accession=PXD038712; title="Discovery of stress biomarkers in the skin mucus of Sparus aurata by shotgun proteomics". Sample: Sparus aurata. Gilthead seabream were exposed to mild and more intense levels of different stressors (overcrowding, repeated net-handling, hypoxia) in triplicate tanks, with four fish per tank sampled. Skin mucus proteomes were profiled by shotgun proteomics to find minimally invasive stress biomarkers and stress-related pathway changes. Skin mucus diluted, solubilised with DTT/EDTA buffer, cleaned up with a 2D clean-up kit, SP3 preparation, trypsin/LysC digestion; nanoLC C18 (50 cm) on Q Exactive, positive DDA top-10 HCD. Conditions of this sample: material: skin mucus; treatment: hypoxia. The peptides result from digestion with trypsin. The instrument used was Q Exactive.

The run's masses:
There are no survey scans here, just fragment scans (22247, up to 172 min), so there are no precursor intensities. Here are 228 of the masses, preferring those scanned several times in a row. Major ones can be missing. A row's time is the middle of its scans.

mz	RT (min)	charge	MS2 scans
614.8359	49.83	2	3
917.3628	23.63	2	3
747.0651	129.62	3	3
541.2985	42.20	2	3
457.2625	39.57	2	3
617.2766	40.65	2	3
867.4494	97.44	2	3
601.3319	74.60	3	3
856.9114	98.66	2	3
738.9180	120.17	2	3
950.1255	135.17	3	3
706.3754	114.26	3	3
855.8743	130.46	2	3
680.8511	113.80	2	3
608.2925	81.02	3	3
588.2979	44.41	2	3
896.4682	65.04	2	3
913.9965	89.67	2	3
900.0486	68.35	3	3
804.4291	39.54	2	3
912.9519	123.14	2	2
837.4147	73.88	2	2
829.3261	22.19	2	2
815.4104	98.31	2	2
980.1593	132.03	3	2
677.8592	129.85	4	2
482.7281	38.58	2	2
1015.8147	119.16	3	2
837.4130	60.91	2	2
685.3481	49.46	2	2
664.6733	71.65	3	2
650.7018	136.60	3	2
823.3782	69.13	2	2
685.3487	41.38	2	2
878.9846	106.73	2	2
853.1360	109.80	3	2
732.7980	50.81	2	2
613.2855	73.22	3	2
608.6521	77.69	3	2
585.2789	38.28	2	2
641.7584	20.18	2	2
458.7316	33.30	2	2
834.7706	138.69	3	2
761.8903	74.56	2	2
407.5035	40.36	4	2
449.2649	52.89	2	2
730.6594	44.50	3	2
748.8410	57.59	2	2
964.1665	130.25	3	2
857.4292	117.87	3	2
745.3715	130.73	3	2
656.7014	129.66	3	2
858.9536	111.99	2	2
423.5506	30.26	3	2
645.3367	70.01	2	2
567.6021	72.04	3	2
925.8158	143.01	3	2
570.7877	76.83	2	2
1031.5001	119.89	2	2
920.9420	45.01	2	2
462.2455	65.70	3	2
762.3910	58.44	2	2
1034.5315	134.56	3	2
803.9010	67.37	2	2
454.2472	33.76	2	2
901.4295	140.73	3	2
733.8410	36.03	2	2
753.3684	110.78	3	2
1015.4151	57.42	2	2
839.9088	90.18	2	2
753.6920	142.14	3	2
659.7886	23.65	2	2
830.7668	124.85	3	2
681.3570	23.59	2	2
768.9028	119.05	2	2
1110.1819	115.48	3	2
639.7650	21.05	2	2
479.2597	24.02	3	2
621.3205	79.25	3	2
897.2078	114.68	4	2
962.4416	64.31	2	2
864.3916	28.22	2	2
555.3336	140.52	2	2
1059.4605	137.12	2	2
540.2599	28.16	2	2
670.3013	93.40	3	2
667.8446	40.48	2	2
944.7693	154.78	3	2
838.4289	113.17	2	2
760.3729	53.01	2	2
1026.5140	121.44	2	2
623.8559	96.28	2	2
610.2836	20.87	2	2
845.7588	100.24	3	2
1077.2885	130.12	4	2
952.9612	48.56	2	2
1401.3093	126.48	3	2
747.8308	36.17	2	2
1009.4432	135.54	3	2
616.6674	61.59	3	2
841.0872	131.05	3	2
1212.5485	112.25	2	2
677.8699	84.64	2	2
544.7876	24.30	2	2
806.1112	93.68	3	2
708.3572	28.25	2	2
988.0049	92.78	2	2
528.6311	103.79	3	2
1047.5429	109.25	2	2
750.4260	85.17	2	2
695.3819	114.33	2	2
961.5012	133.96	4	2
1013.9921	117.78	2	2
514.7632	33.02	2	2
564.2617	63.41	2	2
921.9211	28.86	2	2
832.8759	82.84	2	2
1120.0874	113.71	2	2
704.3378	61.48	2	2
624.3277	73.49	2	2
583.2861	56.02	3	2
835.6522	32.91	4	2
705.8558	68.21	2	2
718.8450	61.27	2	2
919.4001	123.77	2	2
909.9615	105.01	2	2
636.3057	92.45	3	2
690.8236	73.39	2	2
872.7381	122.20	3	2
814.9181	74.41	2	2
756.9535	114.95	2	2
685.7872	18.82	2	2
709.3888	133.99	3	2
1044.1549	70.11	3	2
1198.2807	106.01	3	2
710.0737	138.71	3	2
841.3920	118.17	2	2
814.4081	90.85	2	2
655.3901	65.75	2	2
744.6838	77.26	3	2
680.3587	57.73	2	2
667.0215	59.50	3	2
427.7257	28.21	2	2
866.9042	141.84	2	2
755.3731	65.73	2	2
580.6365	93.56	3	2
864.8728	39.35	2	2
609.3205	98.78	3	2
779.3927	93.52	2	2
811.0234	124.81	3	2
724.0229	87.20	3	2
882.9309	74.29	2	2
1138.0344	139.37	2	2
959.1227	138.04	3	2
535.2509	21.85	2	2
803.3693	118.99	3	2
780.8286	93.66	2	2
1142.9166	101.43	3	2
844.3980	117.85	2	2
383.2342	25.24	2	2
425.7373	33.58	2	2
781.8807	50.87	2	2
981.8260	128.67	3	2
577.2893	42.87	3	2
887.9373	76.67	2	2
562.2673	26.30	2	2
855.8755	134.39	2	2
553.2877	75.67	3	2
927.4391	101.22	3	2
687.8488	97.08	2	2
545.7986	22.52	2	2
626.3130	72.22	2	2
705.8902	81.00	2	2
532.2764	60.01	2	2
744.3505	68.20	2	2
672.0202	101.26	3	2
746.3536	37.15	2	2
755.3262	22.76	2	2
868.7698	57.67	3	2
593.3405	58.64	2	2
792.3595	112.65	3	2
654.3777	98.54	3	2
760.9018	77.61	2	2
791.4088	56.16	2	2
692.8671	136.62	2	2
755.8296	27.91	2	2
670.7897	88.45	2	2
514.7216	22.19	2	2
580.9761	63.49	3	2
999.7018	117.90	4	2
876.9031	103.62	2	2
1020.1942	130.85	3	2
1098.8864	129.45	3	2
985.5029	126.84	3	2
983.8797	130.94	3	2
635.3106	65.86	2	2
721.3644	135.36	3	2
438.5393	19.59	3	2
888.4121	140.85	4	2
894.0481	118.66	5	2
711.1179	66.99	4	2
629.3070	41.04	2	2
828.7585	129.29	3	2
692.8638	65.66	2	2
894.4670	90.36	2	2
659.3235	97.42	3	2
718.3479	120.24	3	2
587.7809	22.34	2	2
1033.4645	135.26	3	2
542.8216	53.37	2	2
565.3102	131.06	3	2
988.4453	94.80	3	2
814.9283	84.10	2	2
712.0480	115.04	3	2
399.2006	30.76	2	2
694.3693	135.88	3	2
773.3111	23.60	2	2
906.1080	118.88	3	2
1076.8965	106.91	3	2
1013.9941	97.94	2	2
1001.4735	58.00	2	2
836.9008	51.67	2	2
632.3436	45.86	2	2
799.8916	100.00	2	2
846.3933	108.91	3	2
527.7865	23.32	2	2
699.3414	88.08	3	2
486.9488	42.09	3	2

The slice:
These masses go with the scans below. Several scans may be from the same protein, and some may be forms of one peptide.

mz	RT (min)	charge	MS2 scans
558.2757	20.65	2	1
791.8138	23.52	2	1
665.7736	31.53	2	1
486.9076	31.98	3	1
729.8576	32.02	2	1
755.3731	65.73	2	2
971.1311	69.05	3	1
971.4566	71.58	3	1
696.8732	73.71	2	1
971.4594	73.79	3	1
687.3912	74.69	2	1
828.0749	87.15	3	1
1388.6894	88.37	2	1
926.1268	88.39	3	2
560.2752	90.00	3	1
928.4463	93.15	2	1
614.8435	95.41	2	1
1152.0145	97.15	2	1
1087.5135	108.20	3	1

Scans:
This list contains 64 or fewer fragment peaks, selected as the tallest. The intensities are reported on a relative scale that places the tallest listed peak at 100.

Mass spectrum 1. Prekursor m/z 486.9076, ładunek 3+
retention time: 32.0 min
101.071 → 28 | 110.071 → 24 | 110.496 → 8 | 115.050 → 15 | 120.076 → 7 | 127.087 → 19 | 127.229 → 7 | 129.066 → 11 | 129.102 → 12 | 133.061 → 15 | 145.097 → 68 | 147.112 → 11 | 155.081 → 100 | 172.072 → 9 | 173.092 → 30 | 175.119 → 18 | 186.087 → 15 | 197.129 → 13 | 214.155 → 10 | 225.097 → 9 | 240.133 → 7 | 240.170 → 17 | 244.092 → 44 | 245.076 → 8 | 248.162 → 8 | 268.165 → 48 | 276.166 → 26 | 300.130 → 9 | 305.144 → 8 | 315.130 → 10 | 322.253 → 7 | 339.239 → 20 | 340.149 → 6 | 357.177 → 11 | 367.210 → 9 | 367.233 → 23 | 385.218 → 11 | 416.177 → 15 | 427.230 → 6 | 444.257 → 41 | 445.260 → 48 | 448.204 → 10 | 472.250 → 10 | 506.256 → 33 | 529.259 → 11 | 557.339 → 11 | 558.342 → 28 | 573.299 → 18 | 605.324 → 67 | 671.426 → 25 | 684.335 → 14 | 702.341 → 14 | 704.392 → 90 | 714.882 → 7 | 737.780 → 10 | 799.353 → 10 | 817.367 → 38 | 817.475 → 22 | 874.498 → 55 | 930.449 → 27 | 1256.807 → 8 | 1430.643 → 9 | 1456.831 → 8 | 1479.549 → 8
Match: TADQLLDETSHTK, 0.99
Fragment ions:
101.071 → 28 Imm-Q | 110.071 → 24 Imm-H | 110.496 → 8 ? | 115.050 → 15 ? | 120.076 → 7 ? | 127.087 → 19 ? | 127.229 → 7 ? | 129.066 → 11 ? | 129.102 → 12 y1-H2O | 133.061 → 15 ? | 145.097 → 68 a2 | 147.112 → 11 y1 | 155.081 → 100 b2-H2O | 172.072 → 9 ? | 173.092 → 30 b2 | 175.119 → 18 ? | 186.087 → 15 ? | 197.129 → 13 ? | 214.155 → 10 ? | 225.097 → 9 ? | 240.133 → 7 ? | 240.170 → 17 ? | 244.092 → 44 ? | 245.076 → 8 ? | 248.162 → 8 y2 | 268.165 → 48 ? | 276.166 → 26 ? | 300.130 → 9 ? | 305.144 → 8 ? | 315.130 → 10 internal ADQ | 322.253 → 7 ? | 339.239 → 20 ? | 340.149 → 6 ? | 357.177 → 11 internal DQL | 367.210 → 9 y3-H2O | 367.233 → 23 ? | 385.218 → 11 y3 | 416.177 → 15 b4 | 427.230 → 6 ? | 444.257 → 41 ? | 445.260 → 48 ? | 448.204 → 10 ? | 472.250 → 10 y4 | 506.256 → 33 ? | 529.259 → 11 b5 | 557.339 → 11 ? | 558.342 → 28 ? | 573.299 → 18 y5 | 605.324 → 67 ? | 671.426 → 25 ? | 684.335 → 14 y6-H2O | 702.341 → 14 y6 | 704.392 → 90 ? | 714.882 → 7 ? | 737.780 → 10 ? | 799.353 → 10 y7-H2O | 817.367 → 38 y7 | 817.475 → 22 ? | 874.498 → 55 ? | 930.449 → 27 y8 | 1256.807 → 8 ? | 1430.643 → 9 ? | 1456.831 → 8 ? | 1479.549 → 8 ?

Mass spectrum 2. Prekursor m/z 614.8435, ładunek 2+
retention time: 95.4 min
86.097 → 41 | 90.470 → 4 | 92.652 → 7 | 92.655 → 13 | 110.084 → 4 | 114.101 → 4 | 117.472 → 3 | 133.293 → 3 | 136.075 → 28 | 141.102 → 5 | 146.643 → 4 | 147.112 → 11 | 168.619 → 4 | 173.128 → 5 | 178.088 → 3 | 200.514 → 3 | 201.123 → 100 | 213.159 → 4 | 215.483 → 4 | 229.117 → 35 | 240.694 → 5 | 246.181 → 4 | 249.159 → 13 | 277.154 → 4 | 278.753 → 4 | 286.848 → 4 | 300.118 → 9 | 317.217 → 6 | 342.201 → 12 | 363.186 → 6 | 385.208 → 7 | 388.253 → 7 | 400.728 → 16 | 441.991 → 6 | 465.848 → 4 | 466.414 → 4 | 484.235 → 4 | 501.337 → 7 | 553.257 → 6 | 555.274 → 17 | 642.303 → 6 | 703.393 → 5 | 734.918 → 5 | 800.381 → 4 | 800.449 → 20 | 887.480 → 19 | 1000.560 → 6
Match: DILSPSDLAAVK, 0.99
Fragment ions:
86.097 → 41 Imm-L/I | 90.470 → 4 ? | 92.652 → 7 ? | 92.655 → 13 ? | 110.084 → 4 ? | 114.101 → 4 ? | 117.472 → 3 ? | 133.293 → 3 ? | 136.075 → 28 ? | 141.102 → 5 ? | 146.643 → 4 ? | 147.112 → 11 y1 | 168.619 → 4 ? | 173.128 → 5 ? | 178.088 → 3 ? | 200.514 → 3 ? | 201.123 → 100 a2 | 213.159 → 4 ? | 215.483 → 4 ? | 229.117 → 35 b2 | 240.694 → 5 ? | 246.181 → 4 y2 | 249.159 → 13 ? | 277.154 → 4 ? | 278.753 → 4 ? | 286.848 → 4 ? | 300.118 → 9 internal PSD | 317.217 → 6 y3 | 342.201 → 12 b3 | 363.186 → 6 ? | 385.208 → 7 internal LSPS | 388.253 → 7 y4 | 400.728 → 16 y8++ | 441.991 → 6 ? | 465.848 → 4 ? | 466.414 → 4 ? | 484.235 → 4 internal PSDLA | 501.337 → 7 y5 | 553.257 → 6 ? | 555.274 → 17 internal PSDLAA | 642.303 → 6 ? | 703.393 → 5 y7 | 734.918 → 5 ? | 800.381 → 4 ? | 800.449 → 20 y8 | 887.480 → 19 y9 | 1000.560 → 6 y10

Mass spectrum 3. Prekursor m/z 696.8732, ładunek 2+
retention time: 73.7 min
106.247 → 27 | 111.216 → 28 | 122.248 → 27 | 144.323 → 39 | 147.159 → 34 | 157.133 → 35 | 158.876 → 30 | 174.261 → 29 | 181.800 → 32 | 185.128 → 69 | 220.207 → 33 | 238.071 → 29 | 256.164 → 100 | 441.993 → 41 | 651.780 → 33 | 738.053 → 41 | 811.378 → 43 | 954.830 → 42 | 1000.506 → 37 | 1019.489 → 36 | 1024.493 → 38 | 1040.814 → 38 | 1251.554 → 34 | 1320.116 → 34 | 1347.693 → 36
Match: LAAIVNDESFVSK, 0.90
Fragment ions:
106.247 → 27 ? | 111.216 → 28 ? | 122.248 → 27 ? | 144.323 → 39 ? | 147.159 → 34 ? | 157.133 → 35 a2 | 158.876 → 30 ? | 174.261 → 29 ? | 181.800 → 32 ? | 185.128 → 69 b2 | 220.207 → 33 ? | 238.071 → 29 ? | 256.164 → 100 b3 | 441.993 → 41 ? | 651.780 → 33 ? | 738.053 → 41 ? | 811.378 → 43 y7 | 954.830 → 42 ? | 1000.506 → 37 ? | 1019.489 → 36 ? | 1024.493 → 38 y9 | 1040.814 → 38 ? | 1251.554 → 34 ? | 1320.116 → 34 ? | 1347.693 → 36 ?

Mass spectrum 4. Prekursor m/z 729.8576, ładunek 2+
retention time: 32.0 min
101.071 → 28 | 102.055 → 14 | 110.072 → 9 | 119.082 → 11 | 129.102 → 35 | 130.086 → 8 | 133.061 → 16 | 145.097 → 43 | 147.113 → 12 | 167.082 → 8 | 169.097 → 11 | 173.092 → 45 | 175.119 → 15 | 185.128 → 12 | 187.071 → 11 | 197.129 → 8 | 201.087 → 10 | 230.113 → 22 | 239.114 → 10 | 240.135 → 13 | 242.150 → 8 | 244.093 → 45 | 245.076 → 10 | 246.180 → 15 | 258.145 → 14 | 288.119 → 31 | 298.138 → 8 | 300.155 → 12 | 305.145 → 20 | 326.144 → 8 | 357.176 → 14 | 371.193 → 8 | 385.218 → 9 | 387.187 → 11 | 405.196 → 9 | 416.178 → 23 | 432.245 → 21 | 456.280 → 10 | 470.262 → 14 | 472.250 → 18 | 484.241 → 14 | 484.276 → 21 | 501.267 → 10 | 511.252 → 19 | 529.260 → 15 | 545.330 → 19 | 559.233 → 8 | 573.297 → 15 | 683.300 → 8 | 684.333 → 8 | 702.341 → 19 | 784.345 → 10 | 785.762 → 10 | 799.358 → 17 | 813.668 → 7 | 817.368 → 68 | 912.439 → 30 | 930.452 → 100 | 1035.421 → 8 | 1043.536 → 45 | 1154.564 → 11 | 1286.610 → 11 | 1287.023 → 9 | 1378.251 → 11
The same neutral mass as scan 1, at another charge and at about the same time. Shared peaks include scan 1's b5, y1, y3, y4, y5, y6, y7 and y8.
Match: TADQLLDETSHTK, 0.99
Fragment ions:
101.071 → 28 Imm-Q | 102.055 → 14 Imm-E | 110.072 → 9 Imm-H | 119.082 → 11 ? | 129.102 → 35 y1-H2O | 130.086 → 8 y1-NH3 | 133.061 → 16 ? | 145.097 → 43 a2 | 147.113 → 12 y1 | 167.082 → 8 ? | 169.097 → 11 ? | 173.092 → 45 b2 | 175.119 → 15 ? | 185.128 → 12 ? | 187.071 → 11 internal AD | 197.129 → 8 ? | 201.087 → 10 ? | 230.113 → 22 ? | 239.114 → 10 internal HT | 240.135 → 13 ? | 242.150 → 8 internal QL | 244.093 → 45 internal DQ | 245.076 → 10 internal DE | 246.180 → 15 ? | 258.145 → 14 ? | 288.119 → 31 b3 | 298.138 → 8 ? | 300.155 → 12 ? | 305.145 → 20 ? | 326.144 → 8 internal TSH | 357.176 → 14 internal DQL | 371.193 → 8 ? | 385.218 → 9 y3 | 387.187 → 11 ? | 405.196 → 9 ? | 416.178 → 23 b4 | 432.245 → 21 ? | 456.280 → 10 ? | 470.262 → 14 internal DQLL | 472.250 → 18 y4 | 484.241 → 14 ? | 484.276 → 21 ? | 501.267 → 10 a5 | 511.252 → 19 b5-H2O | 529.260 → 15 b5 | 545.330 → 19 ? | 559.233 → 8 ? | 573.297 → 15 y5 | 683.300 → 8 ? | 684.333 → 8 y6-H2O | 702.341 → 19 y6 | 784.345 → 10 ? | 785.762 → 10 ? | 799.358 → 17 y7-H2O | 813.668 → 7 ? | 817.368 → 68 y7 | 912.439 → 30 y8-H2O | 930.452 → 100 y8 | 1035.421 → 8 ? | 1043.536 → 45 y9 | 1154.564 → 11 y10-NH3 | 1286.610 → 11 y11 | 1287.023 → 9 ? | 1378.251 → 11 ?

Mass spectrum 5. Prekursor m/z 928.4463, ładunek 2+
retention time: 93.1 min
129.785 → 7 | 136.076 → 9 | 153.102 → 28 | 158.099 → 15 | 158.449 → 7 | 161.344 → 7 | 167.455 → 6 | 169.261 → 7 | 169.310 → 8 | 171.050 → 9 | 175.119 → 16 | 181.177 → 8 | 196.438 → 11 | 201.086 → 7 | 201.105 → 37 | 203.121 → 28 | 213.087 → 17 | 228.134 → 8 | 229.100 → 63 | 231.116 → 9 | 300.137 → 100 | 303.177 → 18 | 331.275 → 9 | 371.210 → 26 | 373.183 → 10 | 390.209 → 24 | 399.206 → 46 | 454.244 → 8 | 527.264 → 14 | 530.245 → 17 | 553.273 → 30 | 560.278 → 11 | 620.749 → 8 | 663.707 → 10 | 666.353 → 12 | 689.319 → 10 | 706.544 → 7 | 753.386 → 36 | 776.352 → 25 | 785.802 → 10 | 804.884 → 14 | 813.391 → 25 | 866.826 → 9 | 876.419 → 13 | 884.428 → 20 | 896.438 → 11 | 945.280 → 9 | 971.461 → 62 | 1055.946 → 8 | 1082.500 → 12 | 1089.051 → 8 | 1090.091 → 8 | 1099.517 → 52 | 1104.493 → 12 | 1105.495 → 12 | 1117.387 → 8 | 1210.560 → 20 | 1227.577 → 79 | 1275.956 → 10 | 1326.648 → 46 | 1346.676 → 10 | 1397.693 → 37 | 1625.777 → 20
Match: MVPMAVQQSMSIYSQR, 0.99
Fragment ions:
129.785 → 7 ? | 136.076 → 9 Imm-Y | 153.102 → 28 ? | 158.099 → 15 ? | 158.449 → 7 ? | 161.344 → 7 ? | 167.455 → 6 ? | 169.261 → 7 ? | 169.310 → 8 ? | 171.050 → 9 ? | 175.119 → 16 y1 | 181.177 → 8 ? | 196.438 → 11 ? | 201.086 → 7 ? | 201.105 → 37 internal PM-CO | 203.121 → 28 a2 | 213.087 → 17 ? | 228.134 → 8 internal VQ | 229.100 → 63 internal PM | 231.116 → 9 b2 | 300.137 → 100 internal PMA | 303.177 → 18 y2 | 331.275 → 9 ? | 371.210 → 26 ? | 373.183 → 10 y3-NH3 | 390.209 → 24 y3 | 399.206 → 46 internal VPMA | 454.244 → 8 ? | 527.264 → 14 internal PMAVQ | 530.245 → 17 b5 | 553.273 → 30 y4 | 560.278 → 11 ? | 620.749 → 8 ? | 663.707 → 10 ? | 666.353 → 12 y5 | 689.319 → 10 ? | 706.544 → 7 ? | 753.386 → 36 y6 | 776.352 → 25 ? | 785.802 → 10 ? | 804.884 → 14 y14-NH3++ | 813.391 → 25 y14++ | 866.826 → 9 ? | 876.419 → 13 ? | 884.428 → 20 y7 | 896.438 → 11 ? | 945.280 → 9 ? | 971.461 → 62 y8 | 1055.946 → 8 ? | 1082.500 → 12 y9-NH3 | 1089.051 → 8 ? | 1090.091 → 8 ? | 1099.517 → 52 y9 | 1104.493 → 12 ? | 1105.495 → 12 ? | 1117.387 → 8 ? | 1210.560 → 20 y10-NH3 | 1227.577 → 79 y10 | 1275.956 → 10 ? | 1326.648 → 46 y11 | 1346.676 → 10 ? | 1397.693 → 37 y12 | 1625.777 → 20 y14

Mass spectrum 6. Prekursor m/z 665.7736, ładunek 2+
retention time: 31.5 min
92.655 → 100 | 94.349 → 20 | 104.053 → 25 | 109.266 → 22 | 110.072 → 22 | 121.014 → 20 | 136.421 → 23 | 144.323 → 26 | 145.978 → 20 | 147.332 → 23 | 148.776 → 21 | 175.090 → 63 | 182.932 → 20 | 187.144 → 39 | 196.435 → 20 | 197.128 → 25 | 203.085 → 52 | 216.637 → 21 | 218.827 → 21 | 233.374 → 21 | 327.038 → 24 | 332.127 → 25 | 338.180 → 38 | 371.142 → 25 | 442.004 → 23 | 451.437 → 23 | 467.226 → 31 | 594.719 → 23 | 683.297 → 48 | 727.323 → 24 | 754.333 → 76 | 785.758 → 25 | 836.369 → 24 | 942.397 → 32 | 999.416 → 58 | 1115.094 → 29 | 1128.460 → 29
Match: MAEGGMASEEYR, 0.99
Fragment ions:
92.655 → 100 ? | 94.349 → 20 ? | 104.053 → 25 Imm-M | 109.266 → 22 ? | 110.072 → 22 ? | 121.014 → 20 ? | 136.421 → 23 ? | 144.323 → 26 ? | 145.978 → 20 ? | 147.332 → 23 ? | 148.776 → 21 ? | 175.090 → 63 a2 | 182.932 → 20 ? | 187.144 → 39 ? | 196.435 → 20 ? | 197.128 → 25 ? | 203.085 → 52 b2 | 216.637 → 21 ? | 218.827 → 21 ? | 233.374 → 21 ? | 327.038 → 24 ? | 332.127 → 25 b3 | 338.180 → 38 y2 | 371.142 → 25 b4-H2O | 442.004 → 23 ? | 451.437 → 23 ? | 467.226 → 31 y3 | 594.719 → 23 ? | 683.297 → 48 y5 | 727.323 → 24 ? | 754.333 → 76 y6 | 785.758 → 25 ? | 836.369 → 24 ? | 942.397 → 32 y8 | 999.416 → 58 y9 | 1115.094 → 29 ? | 1128.460 → 29 y10

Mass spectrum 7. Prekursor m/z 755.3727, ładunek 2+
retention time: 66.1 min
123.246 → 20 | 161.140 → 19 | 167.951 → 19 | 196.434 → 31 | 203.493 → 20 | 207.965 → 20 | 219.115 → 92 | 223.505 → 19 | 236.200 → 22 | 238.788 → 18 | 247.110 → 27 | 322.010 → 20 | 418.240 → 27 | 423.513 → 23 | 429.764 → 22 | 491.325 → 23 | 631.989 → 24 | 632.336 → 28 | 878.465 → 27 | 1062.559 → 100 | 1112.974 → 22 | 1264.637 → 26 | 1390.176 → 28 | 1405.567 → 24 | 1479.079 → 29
Match: M(ox)VSNPSFVVDGVSR, 0.90
Fragment ions:
123.246 → 20 ? | 161.140 → 19 ? | 167.951 → 19 ? | 196.434 → 31 ? | 203.493 → 20 ? | 207.965 → 20 ? | 219.115 → 92 a2 | 223.505 → 19 ? | 236.200 → 22 ? | 238.788 → 18 ? | 247.110 → 27 b2 | 322.010 → 20 ? | 418.240 → 27 y4 | 423.513 → 23 ? | 429.764 → 22 ? | 491.325 → 23 ? | 631.989 → 24 ? | 632.336 → 28 y6 | 878.465 → 27 y8 | 1062.559 → 100 y10 | 1112.974 → 22 ? | 1264.637 → 26 ? | 1390.176 → 28 ? | 1405.567 → 24 ? | 1479.079 → 29 ?

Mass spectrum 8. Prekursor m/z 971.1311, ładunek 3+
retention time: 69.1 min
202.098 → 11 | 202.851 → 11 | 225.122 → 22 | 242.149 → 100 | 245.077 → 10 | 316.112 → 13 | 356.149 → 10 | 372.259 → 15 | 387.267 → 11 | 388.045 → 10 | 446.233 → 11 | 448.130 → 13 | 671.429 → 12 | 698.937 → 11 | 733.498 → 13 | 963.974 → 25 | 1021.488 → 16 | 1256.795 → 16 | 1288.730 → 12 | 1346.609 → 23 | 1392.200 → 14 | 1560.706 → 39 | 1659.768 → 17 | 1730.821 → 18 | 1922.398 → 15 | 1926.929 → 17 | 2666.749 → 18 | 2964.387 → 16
Match: LQIEEGAEDPVAVDVSEQQNGSEDKPK, 0.90
Fragment ions:
202.098 → 11 ? | 202.851 → 11 ? | 225.122 → 22 b2-NH3 | 242.149 → 100 b2 | 245.077 → 10 internal ED | 316.112 → 13 internal EEG | 356.149 → 10 ? | 372.259 → 15 y3 | 387.267 → 11 ? | 388.045 → 10 ? | 446.233 → 11 ? | 448.130 → 13 ? | 671.429 → 12 ? | 698.937 → 11 ? | 733.498 → 13 ? | 963.974 → 25 y18++ | 1021.488 → 16 y19++ | 1256.795 → 16 ? | 1288.730 → 12 ? | 1346.609 → 23 y12 | 1392.200 → 14 ? | 1560.706 → 39 y14 | 1659.768 → 17 y15 | 1730.821 → 18 y16 | 1922.398 → 15 ? | 1926.929 → 17 y18 | 2666.749 → 18 ? | 2964.387 → 16 ?

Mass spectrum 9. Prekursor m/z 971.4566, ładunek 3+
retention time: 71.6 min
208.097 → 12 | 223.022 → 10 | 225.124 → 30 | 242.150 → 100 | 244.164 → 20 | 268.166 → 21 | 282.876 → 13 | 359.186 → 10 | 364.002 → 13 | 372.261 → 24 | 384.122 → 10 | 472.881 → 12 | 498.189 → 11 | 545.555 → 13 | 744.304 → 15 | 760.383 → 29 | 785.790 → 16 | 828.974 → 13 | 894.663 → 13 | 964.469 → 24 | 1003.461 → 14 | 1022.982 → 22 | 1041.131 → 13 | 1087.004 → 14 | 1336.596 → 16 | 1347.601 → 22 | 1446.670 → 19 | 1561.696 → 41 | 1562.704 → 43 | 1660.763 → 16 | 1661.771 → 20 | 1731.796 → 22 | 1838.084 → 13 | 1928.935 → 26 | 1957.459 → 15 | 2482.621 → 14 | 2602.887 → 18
Relative to scan 8, the neutral mass is about 0.98 Da heavier. Recurring here: scan 8's b2 and y3. Shifted by that mass, divided by the ion's charge: scan 8's y12 to 1347.60, y14 to 1561.70, y15 to 1660.76, y16 to 1731.80, y18++ to 964.47.
Match: LQIEEGAEDPVAVDVSEQQN(deam)GSEDKPK, 0.85
Fragment ions:
208.097 → 12 ? | 223.022 → 10 ? | 225.124 → 30 b2-NH3 | 242.150 → 100 b2 | 244.164 → 20 y2 | 268.166 → 21 internal PVA | 282.876 → 13 ? | 359.186 → 10 ? | 364.002 → 13 ? | 372.261 → 24 y3 | 384.122 → 10 ? | 472.881 → 12 ? | 498.189 → 11 ? | 545.555 → 13 ? | 744.304 → 15 ? | 760.383 → 29 y7 | 785.790 → 16 ? | 828.974 → 13 ? | 894.663 → 13 ? | 964.469 → 24 y18++ | 1003.461 → 14 y9 | 1022.982 → 22 ? | 1041.131 → 13 ? | 1087.004 → 14 ? | 1336.596 → 16 ? | 1347.601 → 22 y12 | 1446.670 → 19 y13 | 1561.696 → 41 y14 | 1562.704 → 43 y14 13C | 1660.763 → 16 y15 | 1661.771 → 20 y15 13C | 1731.796 → 22 y16 | 1838.084 → 13 ? | 1928.935 → 26 ? | 1957.459 → 15 ? | 2482.621 → 14 ? | 2602.887 → 18 ?

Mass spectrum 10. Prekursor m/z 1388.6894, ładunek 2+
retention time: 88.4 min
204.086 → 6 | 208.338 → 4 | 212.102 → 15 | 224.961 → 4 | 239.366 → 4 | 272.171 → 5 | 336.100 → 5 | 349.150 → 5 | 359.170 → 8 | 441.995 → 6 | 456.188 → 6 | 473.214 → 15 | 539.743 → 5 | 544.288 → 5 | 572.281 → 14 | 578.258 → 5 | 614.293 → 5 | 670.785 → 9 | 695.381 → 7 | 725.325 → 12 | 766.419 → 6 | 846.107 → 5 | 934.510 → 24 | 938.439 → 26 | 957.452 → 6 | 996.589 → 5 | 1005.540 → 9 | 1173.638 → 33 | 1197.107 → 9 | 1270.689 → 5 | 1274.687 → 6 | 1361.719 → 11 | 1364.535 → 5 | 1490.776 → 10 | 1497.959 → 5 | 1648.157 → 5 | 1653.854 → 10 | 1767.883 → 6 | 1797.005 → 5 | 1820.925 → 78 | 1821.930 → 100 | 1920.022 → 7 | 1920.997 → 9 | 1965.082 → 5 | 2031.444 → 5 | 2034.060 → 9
Match: EPSAPNFNVPAYQSTPAAPAAGPTPAPR, 0.90
Fragment ions:
204.086 → 6 ? | 208.338 → 4 ? | 212.102 → 15 internal PN | 224.961 → 4 ? | 239.366 → 4 ? | 272.171 → 5 y2 | 336.100 → 5 ? | 349.150 → 5 ? | 359.170 → 8 internal PNF | 441.995 → 6 ? | 456.188 → 6 ? | 473.214 → 15 internal PNFN | 539.743 → 5 ? | 544.288 → 5 ? | 572.281 → 14 internal PNFNV | 578.258 → 5 b6-H2O | 614.293 → 5 internal PSAPNF | 670.785 → 9 ? | 695.381 → 7 y7 | 725.325 → 12 b7-H2O | 766.419 → 6 y8 | 846.107 → 5 ? | 934.510 → 24 y10 | 938.439 → 26 b9-H2O | 957.452 → 6 ? | 996.589 → 5 ? | 1005.540 → 9 y11 | 1173.638 → 33 y13 | 1197.107 → 9 ? | 1270.689 → 5 ? | 1274.687 → 6 y14 | 1361.719 → 11 y15 | 1364.535 → 5 ? | 1490.776 → 10 ? | 1497.959 → 5 ? | 1648.157 → 5 ? | 1653.854 → 10 ? | 1767.883 → 6 ? | 1797.005 → 5 ? | 1820.925 → 78 y19 | 1821.930 → 100 y19 13C | 1920.022 → 7 y20 | 1920.997 → 9 ? | 1965.082 → 5 ? | 2031.444 → 5 ? | 2034.060 → 9 y21

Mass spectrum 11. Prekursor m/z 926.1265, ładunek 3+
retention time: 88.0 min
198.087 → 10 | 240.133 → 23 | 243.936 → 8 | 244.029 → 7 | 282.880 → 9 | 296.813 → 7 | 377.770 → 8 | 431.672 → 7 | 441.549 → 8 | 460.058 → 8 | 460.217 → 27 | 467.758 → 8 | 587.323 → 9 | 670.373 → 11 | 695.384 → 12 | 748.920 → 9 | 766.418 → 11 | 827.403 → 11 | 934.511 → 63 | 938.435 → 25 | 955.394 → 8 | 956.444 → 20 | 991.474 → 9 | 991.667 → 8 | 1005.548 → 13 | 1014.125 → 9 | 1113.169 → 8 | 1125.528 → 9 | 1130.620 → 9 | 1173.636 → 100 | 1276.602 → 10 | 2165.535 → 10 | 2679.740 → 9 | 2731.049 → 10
The same neutral mass as scan 10, at another charge and at about the same time. The peaks in common include that scan's y7, y8, y10, y11 and y13.
Match: EPSAPNFNVPAYQSTPAAPAAGPTPAPR, 0.60
Fragment ions:
198.087 → 10 ? | 240.133 → 23 internal PAA | 243.936 → 8 ? | 244.029 → 7 ? | 282.880 → 9 ? | 296.813 → 7 ? | 377.770 → 8 ? | 431.672 → 7 ? | 441.549 → 8 ? | 460.058 → 8 ? | 460.217 → 27 internal PAYQ | 467.758 → 8 y10++ | 587.323 → 9 y13++ | 670.373 → 11 ? | 695.384 → 12 y7 | 748.920 → 9 ? | 766.418 → 11 y8 | 827.403 → 11 ? | 934.511 → 63 y10 | 938.435 → 25 b9-H2O | 955.394 → 8 ? | 956.444 → 20 b9 | 991.474 → 9 ? | 991.667 → 8 ? | 1005.548 → 13 y11 | 1014.125 → 9 ? | 1113.169 → 8 ? | 1125.528 → 9 ? | 1130.620 → 9 ? | 1173.636 → 100 y13 | 1276.602 → 10 ? | 2165.535 → 10 ? | 2679.740 → 9 ? | 2731.049 → 10 ?

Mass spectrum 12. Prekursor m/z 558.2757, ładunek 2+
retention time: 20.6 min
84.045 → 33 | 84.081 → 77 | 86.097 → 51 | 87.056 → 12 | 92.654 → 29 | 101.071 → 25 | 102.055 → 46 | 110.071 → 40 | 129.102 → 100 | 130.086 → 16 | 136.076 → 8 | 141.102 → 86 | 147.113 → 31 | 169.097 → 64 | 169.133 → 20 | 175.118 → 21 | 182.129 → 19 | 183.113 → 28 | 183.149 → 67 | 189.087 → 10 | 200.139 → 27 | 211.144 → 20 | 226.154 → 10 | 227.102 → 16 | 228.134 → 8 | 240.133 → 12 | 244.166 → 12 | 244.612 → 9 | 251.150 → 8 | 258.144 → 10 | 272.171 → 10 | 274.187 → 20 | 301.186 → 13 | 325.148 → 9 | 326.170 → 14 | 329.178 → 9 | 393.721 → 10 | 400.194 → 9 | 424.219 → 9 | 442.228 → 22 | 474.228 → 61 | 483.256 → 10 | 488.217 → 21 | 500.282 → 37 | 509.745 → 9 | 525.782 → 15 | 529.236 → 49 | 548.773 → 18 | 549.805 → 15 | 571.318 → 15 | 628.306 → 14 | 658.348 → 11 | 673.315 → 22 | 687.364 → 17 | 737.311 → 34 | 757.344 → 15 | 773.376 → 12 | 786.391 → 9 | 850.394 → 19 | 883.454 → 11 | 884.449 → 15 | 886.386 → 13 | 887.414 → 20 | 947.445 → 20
Match: QVNDSAPEVR with an M+1 precursor, 0.90
Fragment ions:
84.045 → 33 Imm-E-H2O | 84.081 → 77 ? | 86.097 → 51 ? | 87.056 → 12 Imm-N | 92.654 → 29 ? | 101.071 → 25 a1 | 102.055 → 46 Imm-E | 110.071 → 40 ? | 129.102 → 100 ? | 130.086 → 16 ? | 136.076 → 8 ? | 141.102 → 86 ? | 147.113 → 31 ? | 169.097 → 64 ? | 169.133 → 20 ? | 175.118 → 21 y1 | 182.129 → 19 ? | 183.113 → 28 ? | 183.149 → 67 ? | 189.087 → 10 ? | 200.139 → 27 a2 | 211.144 → 20 ? | 226.154 → 10 ? | 227.102 → 16 ? | 228.134 → 8 b2 | 240.133 → 12 ? | 244.166 → 12 ? | 244.612 → 9 ? | 251.150 → 8 ? | 258.144 → 10 ? | 272.171 → 10 ? | 274.187 → 20 y2 | 301.186 → 13 ? | 325.148 → 9 b3-NH3 | 326.170 → 14 ? | 329.178 → 9 ? | 393.721 → 10 ? | 400.194 → 9 ? | 424.219 → 9 ? | 442.228 → 22 ? | 474.228 → 61 ? | 483.256 → 10 y4-NH3 | 488.217 → 21 ? | 500.282 → 37 y4 | 509.745 → 9 ? | 525.782 → 15 ? | 529.236 → 49 ? | 548.773 → 18 precursor-H2O++ | 549.805 → 15 ? | 571.318 → 15 y5 | 628.306 → 14 ? | 658.348 → 11 y6 | 673.315 → 22 ? | 687.364 → 17 ? | 737.311 → 34 ? | 757.344 → 15 ? | 773.376 → 12 y7 | 786.391 → 9 ? | 850.394 → 19 ? | 883.454 → 11 ? | 884.449 → 15 ? | 886.386 → 13 ? | 887.414 → 20 y8 | 947.445 → 20 ?

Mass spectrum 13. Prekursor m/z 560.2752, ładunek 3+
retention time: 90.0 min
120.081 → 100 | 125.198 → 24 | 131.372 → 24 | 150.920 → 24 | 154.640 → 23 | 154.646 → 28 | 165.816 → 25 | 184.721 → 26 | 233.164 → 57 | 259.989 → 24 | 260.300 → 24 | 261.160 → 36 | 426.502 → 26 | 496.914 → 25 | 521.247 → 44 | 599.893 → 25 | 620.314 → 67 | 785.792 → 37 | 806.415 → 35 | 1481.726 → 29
Match: EIFEQPESVVNTMR, 0.60
Fragment ions:
120.081 → 100 Imm-F | 125.198 → 24 ? | 131.372 → 24 ? | 150.920 → 24 ? | 154.640 → 23 ? | 154.646 → 28 ? | 165.816 → 25 ? | 184.721 → 26 ? | 233.164 → 57 ? | 259.989 → 24 ? | 260.300 → 24 ? | 261.160 → 36 ? | 426.502 → 26 ? | 496.914 → 25 ? | 521.247 → 44 y4 | 599.893 → 25 ? | 620.314 → 67 y5 | 785.792 → 37 ? | 806.415 → 35 y7 | 1481.726 → 29 ?

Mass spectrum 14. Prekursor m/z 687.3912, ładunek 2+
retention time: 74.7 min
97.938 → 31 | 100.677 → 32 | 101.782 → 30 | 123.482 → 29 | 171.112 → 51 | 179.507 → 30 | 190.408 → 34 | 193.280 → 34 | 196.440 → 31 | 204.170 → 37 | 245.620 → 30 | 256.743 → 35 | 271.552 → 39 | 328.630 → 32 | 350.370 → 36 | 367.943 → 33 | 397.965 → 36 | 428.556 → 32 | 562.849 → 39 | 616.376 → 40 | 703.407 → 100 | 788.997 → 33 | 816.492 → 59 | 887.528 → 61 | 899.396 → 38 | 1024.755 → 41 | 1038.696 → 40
Match: AVSTQALSSAGLLR, 0.90
Fragment ions:
97.938 → 31 ? | 100.677 → 32 ? | 101.782 → 30 ? | 123.482 → 29 ? | 171.112 → 51 b2 | 179.507 → 30 ? | 190.408 → 34 ? | 193.280 → 34 ? | 196.440 → 31 ? | 204.170 → 37 ? | 245.620 → 30 ? | 256.743 → 35 ? | 271.552 → 39 ? | 328.630 → 32 ? | 350.370 → 36 ? | 367.943 → 33 ? | 397.965 → 36 ? | 428.556 → 32 ? | 562.849 → 39 ? | 616.376 → 40 y6 | 703.407 → 100 y7 | 788.997 → 33 ? | 816.492 → 59 y8 | 887.528 → 61 y9 | 899.396 → 38 ? | 1024.755 → 41 ? | 1038.696 → 40 ?

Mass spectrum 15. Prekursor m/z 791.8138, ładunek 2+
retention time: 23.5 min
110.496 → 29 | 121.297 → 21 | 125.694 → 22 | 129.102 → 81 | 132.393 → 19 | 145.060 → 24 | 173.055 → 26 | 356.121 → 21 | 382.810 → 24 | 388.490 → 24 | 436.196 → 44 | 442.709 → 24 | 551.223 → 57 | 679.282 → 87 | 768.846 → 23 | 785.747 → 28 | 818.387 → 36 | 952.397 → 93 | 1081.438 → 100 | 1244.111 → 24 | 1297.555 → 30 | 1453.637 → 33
Match: DGNSQEC(cam)IQDC(cam)TR, 0.99
Fragment ions:
110.496 → 29 ? | 121.297 → 21 ? | 125.694 → 22 ? | 129.102 → 81 ? | 132.393 → 19 ? | 145.060 → 24 a2 | 173.055 → 26 b2 | 356.121 → 21 b4-H2O | 382.810 → 24 ? | 388.490 → 24 ? | 436.196 → 44 y3 | 442.709 → 24 ? | 551.223 → 57 y4 | 679.282 → 87 y5 | 768.846 → 23 ? | 785.747 → 28 ? | 818.387 → 36 ? | 952.397 → 93 y7 | 1081.438 → 100 y8 | 1244.111 → 24 ? | 1297.555 → 30 ? | 1453.637 → 33 ?

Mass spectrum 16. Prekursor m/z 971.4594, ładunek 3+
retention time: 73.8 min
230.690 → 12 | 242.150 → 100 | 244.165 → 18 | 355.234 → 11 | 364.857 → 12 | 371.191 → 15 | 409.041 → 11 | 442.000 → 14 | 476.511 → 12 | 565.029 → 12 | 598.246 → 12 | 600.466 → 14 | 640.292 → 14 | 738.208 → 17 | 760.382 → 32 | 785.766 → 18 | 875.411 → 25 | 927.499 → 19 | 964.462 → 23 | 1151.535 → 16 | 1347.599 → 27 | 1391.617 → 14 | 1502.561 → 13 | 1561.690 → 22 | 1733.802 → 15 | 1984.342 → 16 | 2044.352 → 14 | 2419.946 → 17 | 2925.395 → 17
Same precursor as scan 9, but 2 min later. The peaks in common include scan 9's b2, y2, y7, y12, y14 and y18++.
Match: LQIEEGAEDPVAVDVSEQQN(deam)GSEDKPK, 0.90
Fragment ions:
230.690 → 12 ? | 242.150 → 100 b2 | 244.165 → 18 y2 | 355.234 → 11 b3 | 364.857 → 12 ? | 371.191 → 15 internal QIE | 409.041 → 11 ? | 442.000 → 14 ? | 476.511 → 12 ? | 565.029 → 12 ? | 598.246 → 12 ? | 600.466 → 14 ? | 640.292 → 14 ? | 738.208 → 17 ? | 760.382 → 32 y7 | 785.766 → 18 ? | 875.411 → 25 y8 | 927.499 → 19 ? | 964.462 → 23 y18++ | 1151.535 → 16 ? | 1347.599 → 27 y12 | 1391.617 → 14 y26-NH3++ | 1502.561 → 13 ? | 1561.690 → 22 y14 | 1733.802 → 15 ? | 1984.342 → 16 ? | 2044.352 → 14 ? | 2419.946 → 17 ? | 2925.395 → 17 ?

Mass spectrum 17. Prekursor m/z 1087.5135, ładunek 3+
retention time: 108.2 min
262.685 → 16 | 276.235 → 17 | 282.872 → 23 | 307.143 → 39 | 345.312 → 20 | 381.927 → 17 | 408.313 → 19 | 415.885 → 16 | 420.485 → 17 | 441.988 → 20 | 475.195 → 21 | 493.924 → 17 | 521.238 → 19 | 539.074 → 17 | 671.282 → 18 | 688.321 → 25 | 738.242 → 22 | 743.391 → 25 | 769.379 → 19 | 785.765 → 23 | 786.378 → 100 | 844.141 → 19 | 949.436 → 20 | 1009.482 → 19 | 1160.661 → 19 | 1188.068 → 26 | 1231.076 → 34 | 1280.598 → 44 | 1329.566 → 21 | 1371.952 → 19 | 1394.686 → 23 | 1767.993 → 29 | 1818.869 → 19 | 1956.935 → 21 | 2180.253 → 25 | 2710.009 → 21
Match: VNTC(cam)GGVLSDSNGALTSPLHPSFYPPAVDC(cam)K, 0.60
Fragment ions:
262.685 → 16 ? | 276.235 → 17 ? | 282.872 → 23 ? | 307.143 → 39 y2 | 345.312 → 20 ? | 381.927 → 17 ? | 408.313 → 19 ? | 415.885 → 16 ? | 420.485 → 17 ? | 441.988 → 20 ? | 475.195 → 21 b4 | 493.924 → 17 ? | 521.238 → 19 y4 | 539.074 → 17 ? | 671.282 → 18 b7-NH3 | 688.321 → 25 ? | 738.242 → 22 ? | 743.391 → 25 ? | 769.379 → 19 ? | 785.765 → 23 ? | 786.378 → 100 y7 | 844.141 → 19 ? | 949.436 → 20 y8 | 1009.482 → 19 ? | 1160.661 → 19 ? | 1188.068 → 26 ? | 1231.076 → 34 ? | 1280.598 → 44 y11 | 1329.566 → 21 ? | 1371.952 → 19 ? | 1394.686 → 23 ? | 1767.993 → 29 ? | 1818.869 → 19 ? | 1956.935 → 21 ? | 2180.253 → 25 ? | 2710.009 → 21 ?

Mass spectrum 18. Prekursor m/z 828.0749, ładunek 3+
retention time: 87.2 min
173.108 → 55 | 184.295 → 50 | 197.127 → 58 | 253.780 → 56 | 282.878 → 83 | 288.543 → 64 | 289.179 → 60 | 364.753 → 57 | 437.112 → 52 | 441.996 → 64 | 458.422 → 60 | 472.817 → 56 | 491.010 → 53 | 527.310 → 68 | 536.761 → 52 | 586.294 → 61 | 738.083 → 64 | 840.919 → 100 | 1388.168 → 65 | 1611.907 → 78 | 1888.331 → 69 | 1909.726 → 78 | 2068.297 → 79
Match: no confident match

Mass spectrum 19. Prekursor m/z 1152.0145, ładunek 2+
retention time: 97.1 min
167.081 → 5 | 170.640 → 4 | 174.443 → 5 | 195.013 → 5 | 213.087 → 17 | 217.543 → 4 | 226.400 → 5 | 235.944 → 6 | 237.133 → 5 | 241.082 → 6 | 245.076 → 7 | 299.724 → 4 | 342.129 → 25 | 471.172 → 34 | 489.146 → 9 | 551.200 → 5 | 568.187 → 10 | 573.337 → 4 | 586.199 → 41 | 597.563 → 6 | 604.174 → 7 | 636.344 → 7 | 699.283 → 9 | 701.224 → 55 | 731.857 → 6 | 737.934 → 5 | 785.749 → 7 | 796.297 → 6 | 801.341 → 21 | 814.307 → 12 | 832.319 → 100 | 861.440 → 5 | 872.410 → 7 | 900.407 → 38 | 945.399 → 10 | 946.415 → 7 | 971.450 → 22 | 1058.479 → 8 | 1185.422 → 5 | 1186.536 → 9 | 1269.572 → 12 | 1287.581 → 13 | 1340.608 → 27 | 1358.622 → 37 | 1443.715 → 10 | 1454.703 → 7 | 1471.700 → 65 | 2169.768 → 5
Match: YEEELHVASQTALPDEEDDL, 0.90
Fragment ions:
167.081 → 5 ? | 170.640 → 4 ? | 174.443 → 5 ? | 195.013 → 5 ? | 213.087 → 17 internal PD | 217.543 → 4 ? | 226.400 → 5 ? | 235.944 → 6 ? | 237.133 → 5 internal HV | 241.082 → 6 ? | 245.076 → 7 internal DE | 299.724 → 4 ? | 342.129 → 25 internal PDE | 471.172 → 34 internal PDEE | 489.146 → 9 internal DEED | 551.200 → 5 b4 | 568.187 → 10 ? | 573.337 → 4 ? | 586.199 → 41 internal PDEED | 597.563 → 6 ? | 604.174 → 7 ? | 636.344 → 7 ? | 699.283 → 9 ? | 701.224 → 55 internal PDEEDD | 731.857 → 6 ? | 737.934 → 5 ? | 785.749 → 7 ? | 796.297 → 6 ? | 801.341 → 21 b6 | 814.307 → 12 y7-H2O | 832.319 → 100 y7 | 861.440 → 5 ? | 872.410 → 7 a7 | 900.407 → 38 b7 | 945.399 → 10 y8 | 946.415 → 7 ? | 971.450 → 22 b8 | 1058.479 → 8 b9 | 1185.422 → 5 ? | 1186.536 → 9 b10 | 1269.572 → 12 b11-H2O | 1287.581 → 13 b11 | 1340.608 → 27 b12-H2O | 1358.622 → 37 b12 | 1443.715 → 10 a13 | 1454.703 → 7 ? | 1471.700 → 65 b13 | 2169.768 → 5 ?

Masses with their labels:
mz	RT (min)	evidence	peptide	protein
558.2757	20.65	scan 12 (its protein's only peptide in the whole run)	QVNDSAPEVR with an M+1 precursor	CKAP5 (rests on one peptide)
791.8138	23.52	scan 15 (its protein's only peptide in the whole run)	DGNSQEC(cam)IQDC(cam)TR	SPAG1 (rests on one peptide)
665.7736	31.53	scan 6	MAEGGMASEEYR	ATXN3
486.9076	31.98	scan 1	TADQLLDETSHTK	Envoplakin-like (A0A671U1Y1)
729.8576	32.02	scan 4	TADQLLDETSHTK	Envoplakin-like (A0A671U1Y1)
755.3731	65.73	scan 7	M(ox)VSNPSFVVDGVSR	Zgc:136872 (A0A671WTC6)
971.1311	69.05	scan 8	LQIEEGAEDPVAVDVSEQQNGSEDKPK	EFHD2
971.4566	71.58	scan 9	LQIEEGAEDPVAVDVSEQQN(deam)GSEDKPK	EFHD2
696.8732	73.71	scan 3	LAAIVNDESFVSK	XAB2
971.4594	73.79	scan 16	LQIEEGAEDPVAVDVSEQQN(deam)GSEDKPK	EFHD2
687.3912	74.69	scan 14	AVSTQALSSAGLLR	SNX2
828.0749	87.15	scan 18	unknown	-
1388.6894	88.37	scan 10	EPSAPNFNVPAYQSTPAAPAAGPTPAPR	pdcd6ip
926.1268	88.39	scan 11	EPSAPNFNVPAYQSTPAAPAAGPTPAPR (uncertain)	pdcd6ip, if the peptide is right
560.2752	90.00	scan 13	EIFEQPESVVNTMR (uncertain)	GFPT1, if the peptide is right
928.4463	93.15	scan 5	MVPMAVQQSMSIYSQR	pdcd6ip
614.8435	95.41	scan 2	DILSPSDLAAVK	Zgc:136872 (A0A671WTC6)
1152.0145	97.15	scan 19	YEEELHVASQTALPDEEDDL	RAN
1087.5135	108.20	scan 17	VNTC(cam)GGVLSDSNGALTSPLHPSFYPPAVDC(cam)K (uncertain)	st14, if the peptide is right

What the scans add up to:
- Scans 2 and 7: 2 peptides of Zgc:136872 (LOC115565930, A0A671WTC6). These scans cover residues 63-74 and 81-94 of its 628 residues.
- Scans 5 and 10: 2 peptides of Programmed cell death 6-interacting protein (pdcd6ip, A0A671U1Q6). These scans cover residues 357-372 and 715-742 of its 935 residues. Scan 11 may belong here too.